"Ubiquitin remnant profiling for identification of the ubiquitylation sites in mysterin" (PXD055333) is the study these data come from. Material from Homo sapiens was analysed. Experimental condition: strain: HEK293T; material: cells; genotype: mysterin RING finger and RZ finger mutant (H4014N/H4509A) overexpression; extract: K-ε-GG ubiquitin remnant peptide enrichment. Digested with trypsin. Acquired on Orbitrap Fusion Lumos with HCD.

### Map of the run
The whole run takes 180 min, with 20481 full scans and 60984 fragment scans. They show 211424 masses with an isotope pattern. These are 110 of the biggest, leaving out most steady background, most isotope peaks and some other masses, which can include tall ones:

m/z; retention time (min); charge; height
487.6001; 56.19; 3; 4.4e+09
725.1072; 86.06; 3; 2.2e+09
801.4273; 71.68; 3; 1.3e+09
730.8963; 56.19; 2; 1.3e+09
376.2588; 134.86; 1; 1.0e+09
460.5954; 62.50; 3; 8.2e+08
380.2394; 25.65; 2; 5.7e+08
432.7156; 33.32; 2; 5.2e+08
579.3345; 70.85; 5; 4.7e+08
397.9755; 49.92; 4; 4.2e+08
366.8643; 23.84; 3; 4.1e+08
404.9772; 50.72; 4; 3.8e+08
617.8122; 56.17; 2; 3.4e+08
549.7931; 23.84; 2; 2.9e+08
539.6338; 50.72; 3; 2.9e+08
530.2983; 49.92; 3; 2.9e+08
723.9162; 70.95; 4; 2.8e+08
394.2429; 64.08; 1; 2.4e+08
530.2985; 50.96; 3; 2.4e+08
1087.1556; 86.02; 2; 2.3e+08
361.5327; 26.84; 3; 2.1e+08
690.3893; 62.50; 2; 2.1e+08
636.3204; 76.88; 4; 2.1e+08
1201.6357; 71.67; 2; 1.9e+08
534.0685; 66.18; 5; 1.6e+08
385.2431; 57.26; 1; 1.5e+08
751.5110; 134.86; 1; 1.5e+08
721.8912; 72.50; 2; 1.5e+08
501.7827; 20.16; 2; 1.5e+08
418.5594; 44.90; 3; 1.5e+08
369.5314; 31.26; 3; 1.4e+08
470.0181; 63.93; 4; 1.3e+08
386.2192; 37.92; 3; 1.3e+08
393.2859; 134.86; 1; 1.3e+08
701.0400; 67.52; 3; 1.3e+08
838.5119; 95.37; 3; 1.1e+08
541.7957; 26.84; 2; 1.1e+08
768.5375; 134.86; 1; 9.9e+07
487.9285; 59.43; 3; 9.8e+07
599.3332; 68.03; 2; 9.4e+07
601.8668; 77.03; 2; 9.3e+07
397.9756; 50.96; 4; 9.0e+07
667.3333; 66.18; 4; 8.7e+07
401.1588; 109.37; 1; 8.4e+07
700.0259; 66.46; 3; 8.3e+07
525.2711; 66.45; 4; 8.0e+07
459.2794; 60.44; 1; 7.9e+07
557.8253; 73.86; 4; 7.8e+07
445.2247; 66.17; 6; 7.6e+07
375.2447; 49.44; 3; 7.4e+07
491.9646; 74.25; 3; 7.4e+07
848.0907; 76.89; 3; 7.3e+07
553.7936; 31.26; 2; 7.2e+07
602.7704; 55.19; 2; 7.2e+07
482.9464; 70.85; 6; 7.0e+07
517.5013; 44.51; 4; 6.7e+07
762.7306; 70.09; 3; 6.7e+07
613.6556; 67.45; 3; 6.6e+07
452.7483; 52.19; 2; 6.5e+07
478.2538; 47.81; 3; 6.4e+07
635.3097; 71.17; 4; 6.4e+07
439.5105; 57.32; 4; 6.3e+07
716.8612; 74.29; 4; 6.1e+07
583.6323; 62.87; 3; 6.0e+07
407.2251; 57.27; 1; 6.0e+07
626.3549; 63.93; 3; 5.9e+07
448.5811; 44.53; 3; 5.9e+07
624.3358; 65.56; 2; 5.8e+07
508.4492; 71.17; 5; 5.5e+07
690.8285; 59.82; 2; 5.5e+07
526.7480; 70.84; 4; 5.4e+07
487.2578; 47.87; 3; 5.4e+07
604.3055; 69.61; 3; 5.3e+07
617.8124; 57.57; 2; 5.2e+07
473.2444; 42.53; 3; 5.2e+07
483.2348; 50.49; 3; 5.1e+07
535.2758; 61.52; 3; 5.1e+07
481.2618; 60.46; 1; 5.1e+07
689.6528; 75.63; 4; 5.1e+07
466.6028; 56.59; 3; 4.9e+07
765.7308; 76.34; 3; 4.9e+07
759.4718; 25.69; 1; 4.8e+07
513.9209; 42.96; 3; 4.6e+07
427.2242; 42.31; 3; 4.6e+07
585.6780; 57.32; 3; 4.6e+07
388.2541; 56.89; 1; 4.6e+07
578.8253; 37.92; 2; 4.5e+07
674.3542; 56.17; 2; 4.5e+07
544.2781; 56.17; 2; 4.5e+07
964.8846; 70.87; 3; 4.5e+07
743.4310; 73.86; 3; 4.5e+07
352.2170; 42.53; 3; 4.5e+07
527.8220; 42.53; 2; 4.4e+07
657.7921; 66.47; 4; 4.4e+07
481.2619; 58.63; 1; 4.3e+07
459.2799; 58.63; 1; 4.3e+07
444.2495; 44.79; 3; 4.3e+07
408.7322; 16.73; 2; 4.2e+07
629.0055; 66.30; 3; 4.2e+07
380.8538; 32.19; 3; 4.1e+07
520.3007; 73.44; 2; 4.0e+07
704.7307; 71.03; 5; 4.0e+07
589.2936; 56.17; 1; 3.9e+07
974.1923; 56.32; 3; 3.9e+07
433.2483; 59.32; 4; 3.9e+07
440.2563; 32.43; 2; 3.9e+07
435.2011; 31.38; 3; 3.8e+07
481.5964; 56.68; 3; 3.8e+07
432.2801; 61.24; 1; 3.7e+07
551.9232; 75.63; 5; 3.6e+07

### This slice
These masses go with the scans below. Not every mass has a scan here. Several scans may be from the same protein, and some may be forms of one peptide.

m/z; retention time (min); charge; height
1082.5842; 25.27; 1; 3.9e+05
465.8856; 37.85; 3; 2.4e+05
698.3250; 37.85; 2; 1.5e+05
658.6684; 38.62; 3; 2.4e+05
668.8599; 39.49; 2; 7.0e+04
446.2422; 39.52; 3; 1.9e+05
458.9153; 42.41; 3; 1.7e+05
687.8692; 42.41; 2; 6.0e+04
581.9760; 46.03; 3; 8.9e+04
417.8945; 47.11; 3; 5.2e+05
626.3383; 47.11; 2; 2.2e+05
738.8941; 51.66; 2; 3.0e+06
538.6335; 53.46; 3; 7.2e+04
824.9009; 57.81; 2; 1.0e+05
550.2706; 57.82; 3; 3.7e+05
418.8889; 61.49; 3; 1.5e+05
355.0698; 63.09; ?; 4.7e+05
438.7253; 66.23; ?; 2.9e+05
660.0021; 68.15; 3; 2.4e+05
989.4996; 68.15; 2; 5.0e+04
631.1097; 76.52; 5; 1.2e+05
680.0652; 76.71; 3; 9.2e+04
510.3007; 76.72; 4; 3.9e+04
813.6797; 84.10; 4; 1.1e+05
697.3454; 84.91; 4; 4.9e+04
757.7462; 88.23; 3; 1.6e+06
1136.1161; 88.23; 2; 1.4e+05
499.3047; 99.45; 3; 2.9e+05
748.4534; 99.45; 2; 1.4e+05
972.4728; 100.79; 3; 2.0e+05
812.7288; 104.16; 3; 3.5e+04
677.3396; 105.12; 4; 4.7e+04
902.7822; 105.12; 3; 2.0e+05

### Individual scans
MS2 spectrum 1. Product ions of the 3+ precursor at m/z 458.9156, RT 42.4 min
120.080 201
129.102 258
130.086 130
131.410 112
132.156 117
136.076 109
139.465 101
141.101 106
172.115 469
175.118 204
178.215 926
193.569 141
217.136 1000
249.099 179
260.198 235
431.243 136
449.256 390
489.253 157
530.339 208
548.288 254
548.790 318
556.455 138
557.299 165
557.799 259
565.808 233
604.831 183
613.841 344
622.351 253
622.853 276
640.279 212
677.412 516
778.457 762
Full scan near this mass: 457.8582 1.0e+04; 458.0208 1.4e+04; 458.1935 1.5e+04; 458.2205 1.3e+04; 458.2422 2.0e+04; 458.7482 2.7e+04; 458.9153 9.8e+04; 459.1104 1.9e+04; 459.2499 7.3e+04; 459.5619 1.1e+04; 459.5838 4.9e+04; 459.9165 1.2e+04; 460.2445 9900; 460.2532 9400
Candidate sequences:
- MLTNHTFIK[GG]R (99%)
What each peak is: 120.08 (imm F) | 175.12 (y1) | 217.14 (a2) | 449.26 (y6-H2O^2) | 530.34 (y3) | 557.30 (y8-NH3^2) | 565.81 (y8^2) | 613.84 (y9-NH3^2) | 622.35 (y9^2) | 622.85 (y9^2+i) | 677.41 (y4) | 778.46 (y5)

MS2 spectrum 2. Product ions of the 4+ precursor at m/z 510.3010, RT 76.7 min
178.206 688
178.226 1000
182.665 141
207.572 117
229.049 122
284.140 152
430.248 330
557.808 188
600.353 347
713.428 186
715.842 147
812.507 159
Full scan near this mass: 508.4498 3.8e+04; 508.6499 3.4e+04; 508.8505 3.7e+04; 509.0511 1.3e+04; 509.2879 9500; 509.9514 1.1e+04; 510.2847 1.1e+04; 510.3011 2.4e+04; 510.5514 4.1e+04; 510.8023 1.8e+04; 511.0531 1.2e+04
Candidate sequences:
- RAVQK[GG]TSDLIVLGLPWK (90%)
What each peak is: 430.25 (y3) | 600.35 (y5) | 713.43 (y6) | 812.51 (y7)

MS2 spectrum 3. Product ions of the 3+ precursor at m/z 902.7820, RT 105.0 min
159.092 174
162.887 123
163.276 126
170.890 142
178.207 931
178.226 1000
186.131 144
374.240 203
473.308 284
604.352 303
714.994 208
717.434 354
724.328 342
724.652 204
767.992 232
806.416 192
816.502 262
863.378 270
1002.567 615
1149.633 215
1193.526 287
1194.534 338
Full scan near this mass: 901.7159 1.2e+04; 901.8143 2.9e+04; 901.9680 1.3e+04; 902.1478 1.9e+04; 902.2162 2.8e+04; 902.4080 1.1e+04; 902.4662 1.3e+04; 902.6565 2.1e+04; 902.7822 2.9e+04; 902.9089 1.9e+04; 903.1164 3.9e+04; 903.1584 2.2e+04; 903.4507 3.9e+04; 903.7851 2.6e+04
Candidate sequences:
- TTEQDLK[GG]EYFSTFGEVLMVQVK (90%)
What each peak is: 374.24 (y3) | 473.31 (y4) | 604.35 (y5) | 717.43 (y6) | 816.50 (y7) | 1002.57 (y9) | 1149.63 (y10)

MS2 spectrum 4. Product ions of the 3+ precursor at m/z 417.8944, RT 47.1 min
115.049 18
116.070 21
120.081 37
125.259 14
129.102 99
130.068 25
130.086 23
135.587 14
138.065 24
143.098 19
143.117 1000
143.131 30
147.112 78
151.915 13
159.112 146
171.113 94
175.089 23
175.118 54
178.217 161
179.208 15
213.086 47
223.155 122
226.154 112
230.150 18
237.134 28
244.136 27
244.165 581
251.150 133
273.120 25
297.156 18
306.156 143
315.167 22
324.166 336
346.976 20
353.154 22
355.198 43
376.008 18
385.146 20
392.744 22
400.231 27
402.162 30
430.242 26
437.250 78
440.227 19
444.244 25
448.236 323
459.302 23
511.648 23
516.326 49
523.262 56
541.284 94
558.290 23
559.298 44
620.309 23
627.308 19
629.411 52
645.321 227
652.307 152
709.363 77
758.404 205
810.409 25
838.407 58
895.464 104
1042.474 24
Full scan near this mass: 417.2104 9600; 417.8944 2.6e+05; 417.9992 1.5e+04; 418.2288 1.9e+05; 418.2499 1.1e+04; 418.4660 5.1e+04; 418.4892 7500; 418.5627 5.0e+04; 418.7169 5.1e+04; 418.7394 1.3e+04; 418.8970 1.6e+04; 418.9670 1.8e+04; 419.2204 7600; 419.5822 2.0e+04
Candidate sequences:
- GISVHISNAEPK (99%)
What each peak is: 129.10 (y1-H2O) | 130.09 (y1-NH3) | 143.12 (a2) | 147.11 (y1) | 171.11 (b2) | 223.16 (HI-CO internal) | 226.15 (y2-H2O) | 230.15 (a3) | 237.13 (VH internal) | 244.17 (y2) | 251.15 (HI internal) | 273.12 (SNA internal) | 297.16 (ISN-H2O internal) | 306.16 (SVH-H2O internal) | 315.17 (ISN internal) | 324.17 (SVH internal) | 355.20 (y3-H2O) | 402.16 (SNAE internal) | 437.25 (ISVH internal) | 444.24 (y4) | 448.24 (y8^2) | 541.28 (y10^2) | 558.29 (y5) | 627.31 (y6-H2O) | 645.32 (y6) | 758.40 (y7) | 895.46 (y8)

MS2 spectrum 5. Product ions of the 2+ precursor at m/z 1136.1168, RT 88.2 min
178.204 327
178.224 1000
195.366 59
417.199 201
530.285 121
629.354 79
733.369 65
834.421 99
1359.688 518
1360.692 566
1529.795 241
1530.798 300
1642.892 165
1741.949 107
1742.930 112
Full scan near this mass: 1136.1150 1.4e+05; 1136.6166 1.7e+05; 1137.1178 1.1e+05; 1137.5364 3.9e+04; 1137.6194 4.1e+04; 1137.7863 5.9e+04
Candidate sequences:
- TSDLIVLGLPWK[GG]TTEQDLK (90%)
What each peak is: 417.20 (b4) | 530.29 (b5) | 629.35 (b6) | 733.37 (y6) | 834.42 (y7) | 1359.69 (y10) | 1360.69 (y10+i) | 1529.80 (y12) | 1530.80 (y12+i) | 1642.89 (y13) | 1741.95 (y14)

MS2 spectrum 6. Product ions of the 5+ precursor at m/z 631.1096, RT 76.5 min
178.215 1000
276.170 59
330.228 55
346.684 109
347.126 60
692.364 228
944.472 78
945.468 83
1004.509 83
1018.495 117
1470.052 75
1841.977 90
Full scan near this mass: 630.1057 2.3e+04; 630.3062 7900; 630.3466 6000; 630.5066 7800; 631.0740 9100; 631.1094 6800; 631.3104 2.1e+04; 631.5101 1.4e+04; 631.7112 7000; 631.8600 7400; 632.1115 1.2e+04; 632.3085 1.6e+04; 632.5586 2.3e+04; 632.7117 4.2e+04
Candidate sequences:
- EIHPPFK[GG]PATGRPEDTFYFDPEFTAK (60%)
What each peak is: 346.68 (y6^2) | 692.36 (y6) | 944.47 (b16^2)

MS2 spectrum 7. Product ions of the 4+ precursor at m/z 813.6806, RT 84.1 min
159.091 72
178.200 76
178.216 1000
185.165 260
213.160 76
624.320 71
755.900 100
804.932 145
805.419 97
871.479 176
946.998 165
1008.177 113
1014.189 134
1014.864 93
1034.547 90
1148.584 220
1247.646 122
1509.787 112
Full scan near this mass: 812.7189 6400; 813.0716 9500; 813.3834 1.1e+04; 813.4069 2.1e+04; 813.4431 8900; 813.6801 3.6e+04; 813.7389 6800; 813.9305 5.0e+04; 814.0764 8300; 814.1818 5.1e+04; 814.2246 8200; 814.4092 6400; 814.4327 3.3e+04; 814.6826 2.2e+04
Candidate sequences:
- LVEGILHAPDAGWGNLVYVVNYPKDNK[GG]R (50%)
- LVEGILHAPDAGWGNLVYVVNYPK[GG]DNKR (40%)
Localization is not certain.
What each peak is, assuming the first: 159.09 (imm W) | 185.17 (a2) | 213.16 (b2) | 624.32 (y9^2) | 804.93 (y12^2) | 871.48 (y6) | 947.00 (y15^2) | 1034.55 (y7) | 1148.58 (y8) | 1247.65 (y9) | 1509.79 (y11)

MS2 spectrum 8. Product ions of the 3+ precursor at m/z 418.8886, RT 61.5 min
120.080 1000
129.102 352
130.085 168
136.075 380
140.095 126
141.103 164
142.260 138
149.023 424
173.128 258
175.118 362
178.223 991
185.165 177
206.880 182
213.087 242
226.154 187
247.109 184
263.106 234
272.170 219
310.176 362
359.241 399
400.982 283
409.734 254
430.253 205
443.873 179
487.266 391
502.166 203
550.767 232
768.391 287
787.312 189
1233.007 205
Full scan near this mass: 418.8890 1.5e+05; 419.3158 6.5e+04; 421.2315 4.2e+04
Candidate sequences: unassigned

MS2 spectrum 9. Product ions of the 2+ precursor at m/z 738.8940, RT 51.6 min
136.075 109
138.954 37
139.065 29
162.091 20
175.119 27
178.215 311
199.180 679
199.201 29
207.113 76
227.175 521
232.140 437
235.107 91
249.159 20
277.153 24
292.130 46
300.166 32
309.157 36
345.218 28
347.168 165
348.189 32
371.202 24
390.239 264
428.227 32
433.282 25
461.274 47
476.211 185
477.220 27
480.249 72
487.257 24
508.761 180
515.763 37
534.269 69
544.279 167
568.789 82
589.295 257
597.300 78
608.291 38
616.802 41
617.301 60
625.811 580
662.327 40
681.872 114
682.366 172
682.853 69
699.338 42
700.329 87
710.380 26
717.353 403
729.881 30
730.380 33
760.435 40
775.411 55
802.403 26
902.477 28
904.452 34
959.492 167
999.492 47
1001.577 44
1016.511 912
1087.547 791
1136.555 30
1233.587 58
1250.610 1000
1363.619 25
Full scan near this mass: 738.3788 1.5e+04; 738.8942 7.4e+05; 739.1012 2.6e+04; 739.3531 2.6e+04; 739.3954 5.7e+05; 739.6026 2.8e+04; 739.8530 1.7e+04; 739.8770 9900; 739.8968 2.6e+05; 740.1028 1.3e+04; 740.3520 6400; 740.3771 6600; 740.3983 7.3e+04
Candidate sequences: none found

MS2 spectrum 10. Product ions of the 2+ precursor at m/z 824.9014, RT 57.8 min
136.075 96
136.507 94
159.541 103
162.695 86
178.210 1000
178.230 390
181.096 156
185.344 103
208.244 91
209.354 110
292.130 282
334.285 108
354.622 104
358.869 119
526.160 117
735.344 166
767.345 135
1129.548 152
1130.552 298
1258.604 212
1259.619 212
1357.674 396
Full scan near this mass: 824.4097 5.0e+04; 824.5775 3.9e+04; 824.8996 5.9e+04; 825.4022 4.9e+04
Candidate sequences:
- YQVEYDAYK[GG]LSR (90%)
What each peak is: 136.08 (imm Y) | 292.13 (b2) | 1129.55 (y8) | 1258.60 (y9) | 1357.67 (y10)

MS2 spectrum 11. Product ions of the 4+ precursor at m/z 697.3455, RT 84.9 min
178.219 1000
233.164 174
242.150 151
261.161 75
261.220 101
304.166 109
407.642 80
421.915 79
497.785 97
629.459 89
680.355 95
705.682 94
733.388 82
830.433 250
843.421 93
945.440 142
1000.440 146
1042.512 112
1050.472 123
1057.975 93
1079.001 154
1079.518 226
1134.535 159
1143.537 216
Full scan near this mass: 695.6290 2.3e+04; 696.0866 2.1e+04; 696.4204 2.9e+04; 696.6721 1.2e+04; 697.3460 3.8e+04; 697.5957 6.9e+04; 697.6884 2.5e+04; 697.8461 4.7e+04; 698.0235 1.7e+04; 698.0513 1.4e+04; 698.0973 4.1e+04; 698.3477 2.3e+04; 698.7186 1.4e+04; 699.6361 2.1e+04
Candidate sequences:
- IQASTMAFK[GG]QM[Oxidation]EQISQFLQAAER (45%)
- IQASTM[Oxidation]AFK[GG]QMEQISQFLQAAER (15%)
Localization is not certain.
What each peak is, assuming the first: 242.15 (b2) | 304.17 (y2) | 1042.51 (y16^2) | 1134.54 (y18-H2O^2) | 1143.54 (y18^2)

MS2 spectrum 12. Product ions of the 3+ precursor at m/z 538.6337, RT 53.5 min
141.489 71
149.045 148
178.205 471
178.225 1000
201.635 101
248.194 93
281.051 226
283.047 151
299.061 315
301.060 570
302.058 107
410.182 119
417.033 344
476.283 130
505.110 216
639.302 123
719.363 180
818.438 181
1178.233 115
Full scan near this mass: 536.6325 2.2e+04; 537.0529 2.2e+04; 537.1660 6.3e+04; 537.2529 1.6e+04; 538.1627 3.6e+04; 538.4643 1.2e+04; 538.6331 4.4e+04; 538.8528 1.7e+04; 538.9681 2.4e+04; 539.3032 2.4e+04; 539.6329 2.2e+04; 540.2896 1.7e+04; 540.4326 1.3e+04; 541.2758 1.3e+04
Candidate sequences:
- LNQDVLLVNESK[GG]K (70%)
- LNQDVLLVNESKK[GG] (15%)
Localization is not certain.
What each peak is, assuming the first: 476.28 (y3) | 719.36 (y5) | 818.44 (y6)

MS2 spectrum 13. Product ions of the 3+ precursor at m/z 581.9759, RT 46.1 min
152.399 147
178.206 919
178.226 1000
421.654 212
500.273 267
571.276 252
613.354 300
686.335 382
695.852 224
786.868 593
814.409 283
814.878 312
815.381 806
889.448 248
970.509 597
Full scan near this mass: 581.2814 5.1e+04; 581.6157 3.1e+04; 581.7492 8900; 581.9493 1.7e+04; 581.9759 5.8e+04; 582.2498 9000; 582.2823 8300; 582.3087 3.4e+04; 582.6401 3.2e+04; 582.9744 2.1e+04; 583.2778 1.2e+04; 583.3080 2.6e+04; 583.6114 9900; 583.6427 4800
Candidate sequences:
- KLEELELDEQQK[GG]K (75%)
- KLEELELDEQQKK[GG] (10%)
Localization is not certain.
What each peak is, assuming the first: 500.27 (b4) | 613.35 (b5) | 889.45 (y6) | 970.51 (b8)

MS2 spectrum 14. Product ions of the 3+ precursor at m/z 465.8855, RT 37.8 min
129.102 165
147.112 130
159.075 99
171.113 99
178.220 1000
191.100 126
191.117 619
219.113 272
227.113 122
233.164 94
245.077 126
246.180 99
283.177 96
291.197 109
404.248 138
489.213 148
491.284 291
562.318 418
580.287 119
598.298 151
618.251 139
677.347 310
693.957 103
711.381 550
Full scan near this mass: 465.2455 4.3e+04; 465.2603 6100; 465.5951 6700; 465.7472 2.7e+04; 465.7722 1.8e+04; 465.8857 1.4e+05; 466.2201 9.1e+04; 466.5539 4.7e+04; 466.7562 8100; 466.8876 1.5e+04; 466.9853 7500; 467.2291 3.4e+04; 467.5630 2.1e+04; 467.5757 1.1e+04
Candidate sequences:
- K[GG]MDETDASSAVK (99%)
What each peak is: 129.10 (y1-H2O) | 147.11 (y1) | 246.18 (y2) | 404.25 (y4) | 489.21 (b3) | 491.28 (y5) | 562.32 (y6) | 618.25 (b4) | 677.35 (y7)

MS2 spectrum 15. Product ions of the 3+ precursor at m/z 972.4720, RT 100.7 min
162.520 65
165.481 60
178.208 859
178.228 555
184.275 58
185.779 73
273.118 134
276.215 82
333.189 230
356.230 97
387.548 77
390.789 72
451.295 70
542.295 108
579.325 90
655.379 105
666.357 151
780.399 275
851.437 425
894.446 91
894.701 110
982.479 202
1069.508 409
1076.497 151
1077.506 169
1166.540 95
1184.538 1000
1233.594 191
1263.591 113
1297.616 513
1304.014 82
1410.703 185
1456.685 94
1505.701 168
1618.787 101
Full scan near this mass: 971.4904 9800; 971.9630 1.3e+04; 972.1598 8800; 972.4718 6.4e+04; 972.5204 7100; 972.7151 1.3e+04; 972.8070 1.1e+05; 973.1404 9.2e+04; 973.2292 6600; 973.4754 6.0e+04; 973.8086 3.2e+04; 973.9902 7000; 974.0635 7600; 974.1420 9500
Candidate sequences:
- GEIK[GG]LC[Carbamidomethyl]DFGVSGQLIDSMANSFVGTR (99%)
What each peak is: 273.12 (SGQ internal) | 333.19 (y3) | 356.23 (IK[GG] internal) | 542.30 (b4) | 579.33 (y5) | 655.38 (b5) | 666.36 (y6) | 780.40 (y7) | 851.44 (y8) | 982.48 (y9) | 1069.51 (y10) | 1077.51 (b8) | 1184.54 (y11) | 1233.59 (b10) | 1297.62 (y12) | 1410.70 (y13) | 1505.70 (b13) | 1618.79 (b14)

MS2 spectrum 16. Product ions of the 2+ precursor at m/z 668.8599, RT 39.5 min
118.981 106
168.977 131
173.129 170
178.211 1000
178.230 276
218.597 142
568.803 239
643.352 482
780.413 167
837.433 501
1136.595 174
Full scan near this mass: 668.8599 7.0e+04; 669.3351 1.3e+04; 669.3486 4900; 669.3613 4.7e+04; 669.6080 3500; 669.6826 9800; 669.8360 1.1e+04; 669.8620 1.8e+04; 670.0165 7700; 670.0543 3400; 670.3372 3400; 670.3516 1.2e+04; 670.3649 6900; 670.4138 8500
Candidate sequences:
- TVWLGHPEK[GG]R (90%)
What each peak is: 173.13 (a2) | 568.80 (y8^2) | 643.35 (y4) | 780.41 (y5) | 837.43 (y6) | 1136.60 (y8)

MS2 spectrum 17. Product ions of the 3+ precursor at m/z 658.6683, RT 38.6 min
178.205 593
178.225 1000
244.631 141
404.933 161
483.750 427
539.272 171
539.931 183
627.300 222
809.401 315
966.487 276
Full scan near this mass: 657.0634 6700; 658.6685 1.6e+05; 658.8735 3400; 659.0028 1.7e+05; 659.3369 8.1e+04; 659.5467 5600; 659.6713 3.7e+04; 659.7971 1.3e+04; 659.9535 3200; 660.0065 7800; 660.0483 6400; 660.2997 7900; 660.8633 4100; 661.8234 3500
Candidate sequences:
- GISVHISNAEPK[GG]HNSNR (60%)
What each peak is: 483.75 (y7^2) | 539.27 (y8-H2O^2) | 627.30 (y5) | 809.40 (y13^2) | 966.49 (y7)

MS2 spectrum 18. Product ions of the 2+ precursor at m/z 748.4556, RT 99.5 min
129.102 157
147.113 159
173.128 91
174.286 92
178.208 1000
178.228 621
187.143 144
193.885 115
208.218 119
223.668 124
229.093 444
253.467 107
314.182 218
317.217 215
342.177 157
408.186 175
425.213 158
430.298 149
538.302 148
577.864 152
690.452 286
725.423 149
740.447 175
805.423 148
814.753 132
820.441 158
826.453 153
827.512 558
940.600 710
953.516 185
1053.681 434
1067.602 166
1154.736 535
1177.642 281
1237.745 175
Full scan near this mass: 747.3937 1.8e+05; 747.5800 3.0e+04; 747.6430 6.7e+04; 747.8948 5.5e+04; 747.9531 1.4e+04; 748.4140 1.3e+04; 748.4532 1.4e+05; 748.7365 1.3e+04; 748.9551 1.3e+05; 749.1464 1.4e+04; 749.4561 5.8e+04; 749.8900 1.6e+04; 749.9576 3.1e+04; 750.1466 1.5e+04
Candidate sequences:
- GGNLTLLHFLLGLK (99%)
What each peak is: 129.10 (y1-H2O) | 147.11 (y1) | 229.09 (b3) | 314.18 (a4) | 317.22 (y3) | 342.18 (b4) | 425.21 (b5-H2O) | 430.30 (y4) | 538.30 (b6-H2O) | 577.86 (y10^2) | 690.45 (y6) | 827.51 (y7) | 940.60 (y8) | 953.52 (b9) | 1053.68 (y9) | 1154.74 (y10)

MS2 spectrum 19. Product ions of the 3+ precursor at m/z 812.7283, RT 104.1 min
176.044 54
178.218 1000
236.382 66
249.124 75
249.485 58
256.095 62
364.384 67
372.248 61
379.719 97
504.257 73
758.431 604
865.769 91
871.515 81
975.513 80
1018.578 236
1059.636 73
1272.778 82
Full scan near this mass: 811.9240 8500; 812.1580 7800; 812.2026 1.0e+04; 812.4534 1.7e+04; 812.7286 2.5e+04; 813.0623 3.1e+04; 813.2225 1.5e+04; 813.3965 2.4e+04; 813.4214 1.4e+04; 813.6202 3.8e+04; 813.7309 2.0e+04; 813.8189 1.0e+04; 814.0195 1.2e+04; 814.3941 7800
Candidate sequences:
- EFFSQYGDVMDVFIPK[GG]PFR (60%)
What each peak is: 249.12 (a2) | 379.72 (y5^2) | 758.43 (y5) | 871.52 (y6) | 1018.58 (y7)

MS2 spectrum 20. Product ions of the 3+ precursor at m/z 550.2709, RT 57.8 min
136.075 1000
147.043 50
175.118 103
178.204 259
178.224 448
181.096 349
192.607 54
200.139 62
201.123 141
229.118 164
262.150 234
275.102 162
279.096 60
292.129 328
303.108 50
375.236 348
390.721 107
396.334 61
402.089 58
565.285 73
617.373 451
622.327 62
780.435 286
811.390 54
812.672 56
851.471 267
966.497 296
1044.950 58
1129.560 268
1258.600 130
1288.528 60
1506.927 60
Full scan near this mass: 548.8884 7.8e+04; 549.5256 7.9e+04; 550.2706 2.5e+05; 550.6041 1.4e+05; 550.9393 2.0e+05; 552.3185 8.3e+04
The same neutral mass as scan 10, in a different charge state and at about the same time. Recurring here: scan 10's b2, y8 and y9.
Candidate sequences:
- YQVEYDAYK[GG]LSR (99%)
What each peak is: 136.08 (imm Y) | 175.12 (y1) | 201.12 (LS internal) | 229.12 (VE internal) | 262.15 (y2) | 275.10 (b2-NH3) | 279.10 (YD internal) | 292.13 (b2) | 375.24 (y3) | 390.72 (y5^2) | 565.29 (y8^2) | 617.37 (y4) | 780.44 (y5) | 851.47 (y6) | 966.50 (y7) | 1129.56 (y8) | 1258.60 (y9)

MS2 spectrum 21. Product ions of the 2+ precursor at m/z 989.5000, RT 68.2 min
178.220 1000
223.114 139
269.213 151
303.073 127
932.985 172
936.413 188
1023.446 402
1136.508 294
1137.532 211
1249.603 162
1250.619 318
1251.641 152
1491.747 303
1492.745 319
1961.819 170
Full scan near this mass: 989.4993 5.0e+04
Candidate sequences:
- GTSQIK[GG]LLSSEDIEGMR (90%)
What each peak is: 936.41 (y8) | 1023.45 (y9) | 1136.51 (y10) | 1249.60 (y11) | 1491.75 (y12) | 1492.75 (y12+i)

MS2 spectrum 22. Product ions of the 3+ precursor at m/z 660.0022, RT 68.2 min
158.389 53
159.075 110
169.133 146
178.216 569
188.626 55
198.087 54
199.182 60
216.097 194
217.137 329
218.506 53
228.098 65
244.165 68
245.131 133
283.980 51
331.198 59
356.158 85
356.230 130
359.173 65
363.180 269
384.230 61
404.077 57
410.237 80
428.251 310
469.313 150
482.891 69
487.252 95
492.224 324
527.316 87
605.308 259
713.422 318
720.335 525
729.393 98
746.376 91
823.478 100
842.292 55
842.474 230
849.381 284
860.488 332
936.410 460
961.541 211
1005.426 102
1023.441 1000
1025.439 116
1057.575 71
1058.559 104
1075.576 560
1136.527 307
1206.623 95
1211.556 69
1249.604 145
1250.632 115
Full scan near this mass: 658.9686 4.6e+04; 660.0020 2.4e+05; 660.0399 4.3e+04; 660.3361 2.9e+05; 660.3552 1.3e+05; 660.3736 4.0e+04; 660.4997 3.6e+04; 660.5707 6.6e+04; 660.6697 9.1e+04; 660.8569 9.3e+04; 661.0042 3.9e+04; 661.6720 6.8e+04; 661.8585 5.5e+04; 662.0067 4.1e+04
The same neutral mass as scan 21, in a different charge state and at about the same time. Recurring here: that scan's y8, y9, y10 and y11.
Candidate sequences:
- GTSQIK[GG]LLSSEDIEGMR (99%)
What each peak is: 159.08 (b2) | 198.09 (SQ-H2O internal) | 216.10 (SQ internal) | 228.10 (b3-H2O) | 356.16 (b4-H2O) | 356.23 (IK[GG] internal) | 363.18 (y3) | 469.31 (IK[GG]L internal) | 487.25 (b5) | 492.22 (y4) | 605.31 (y5) | 720.34 (y6) | 729.39 (b6) | 746.38 (y12^2) | 842.47 (b7) | 849.38 (y7) | 936.41 (y8) | 1005.43 (y9-H2O) | 1023.44 (y9) | 1136.53 (y10) | 1249.60 (y11)

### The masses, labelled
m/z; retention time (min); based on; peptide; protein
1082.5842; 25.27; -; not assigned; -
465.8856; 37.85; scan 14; K[GG]MDETDASSAVK; TARDBP
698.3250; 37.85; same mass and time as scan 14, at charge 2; K[GG]MDETDASSAVK; TARDBP
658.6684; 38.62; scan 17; GISVHISNAEPK[GG]HNSNR (uncertain); TARDBP, if the peptide is right
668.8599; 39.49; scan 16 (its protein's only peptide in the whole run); TVWLGHPEK[GG]R; ATP9A (rests on one peptide)
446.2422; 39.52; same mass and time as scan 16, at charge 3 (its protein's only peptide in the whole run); TVWLGHPEK[GG]R; ATP9A (rests on one peptide)
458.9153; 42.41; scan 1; MLTNHTFIK[GG]R; MAP2K2
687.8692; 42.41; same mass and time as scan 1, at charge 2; MLTNHTFIK[GG]R; MAP2K2
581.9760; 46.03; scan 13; KLEELELDEQQK[GG]K (site uncertain); MAP2K2
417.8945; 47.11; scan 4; GISVHISNAEPK; TARDBP
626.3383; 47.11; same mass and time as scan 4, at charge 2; GISVHISNAEPK; TARDBP
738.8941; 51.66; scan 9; not assigned; -
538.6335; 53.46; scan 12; LNQDVLLVNESK[GG]K (site uncertain); HPS5
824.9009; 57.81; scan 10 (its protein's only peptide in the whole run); YQVEYDAYK[GG]LSR; TMEM11 (rests on one peptide)
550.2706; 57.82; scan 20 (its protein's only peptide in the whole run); YQVEYDAYK[GG]LSR; TMEM11 (rests on one peptide)
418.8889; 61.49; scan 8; not assigned; -
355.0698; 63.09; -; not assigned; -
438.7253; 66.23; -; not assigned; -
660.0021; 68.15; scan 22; GTSQIK[GG]LLSSEDIEGMR; METAP1
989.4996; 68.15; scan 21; GTSQIK[GG]LLSSEDIEGMR; METAP1
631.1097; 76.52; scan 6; EIHPPFK[GG]PATGRPEDTFYFDPEFTAK (uncertain); RPS6KA3, if the peptide is right
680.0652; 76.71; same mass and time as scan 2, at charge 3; RAVQK[GG]TSDLIVLGLPWK; TARDBP
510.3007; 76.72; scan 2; RAVQK[GG]TSDLIVLGLPWK; TARDBP
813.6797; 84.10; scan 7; LVEGILHAPDAGWGNLVYVVNYPKDNK[GG]R (site uncertain); TARDBP
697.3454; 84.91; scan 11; IQASTMAFK[GG]QM[Oxidation]EQISQFLQAAER (only a guess); TAGLN2, if the peptide is right
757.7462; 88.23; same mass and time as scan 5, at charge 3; TSDLIVLGLPWK[GG]TTEQDLK; TARDBP
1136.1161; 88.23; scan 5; TSDLIVLGLPWK[GG]TTEQDLK; TARDBP
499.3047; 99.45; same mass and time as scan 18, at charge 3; GGNLTLLHFLLGLK; URB1
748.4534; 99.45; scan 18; GGNLTLLHFLLGLK; URB1
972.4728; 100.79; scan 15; GEIK[GG]LC[Carbamidomethyl]DFGVSGQLIDSMANSFVGTR; MAP2K2 (or a close relative)
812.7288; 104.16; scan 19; EFFSQYGDVMDVFIPK[GG]PFR (uncertain); TARDBP, if the peptide is right
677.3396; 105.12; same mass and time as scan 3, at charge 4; TTEQDLK[GG]EYFSTFGEVLMVQVK; TARDBP
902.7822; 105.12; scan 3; TTEQDLK[GG]EYFSTFGEVLMVQVK; TARDBP

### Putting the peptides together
- Scans 1, 13 and 15: 3 peptides of Dual specificity mitogen-activated protein kinase kinase 2 (MAP2K2, P36507). These scans cover residues 40-52, 206-231 and 362-371 of its 400 residues. 1 of the peptides could also come from a close relative.
- Scans 2, 3, 4, 5, 7 and 14: 6 peptides of TAR DNA-binding protein 43 (TARDBP, Q13148). These scans cover residues 56-95, 98-136 and 252-263 of its 414 residues. Scans 17 and 19 may belong here too.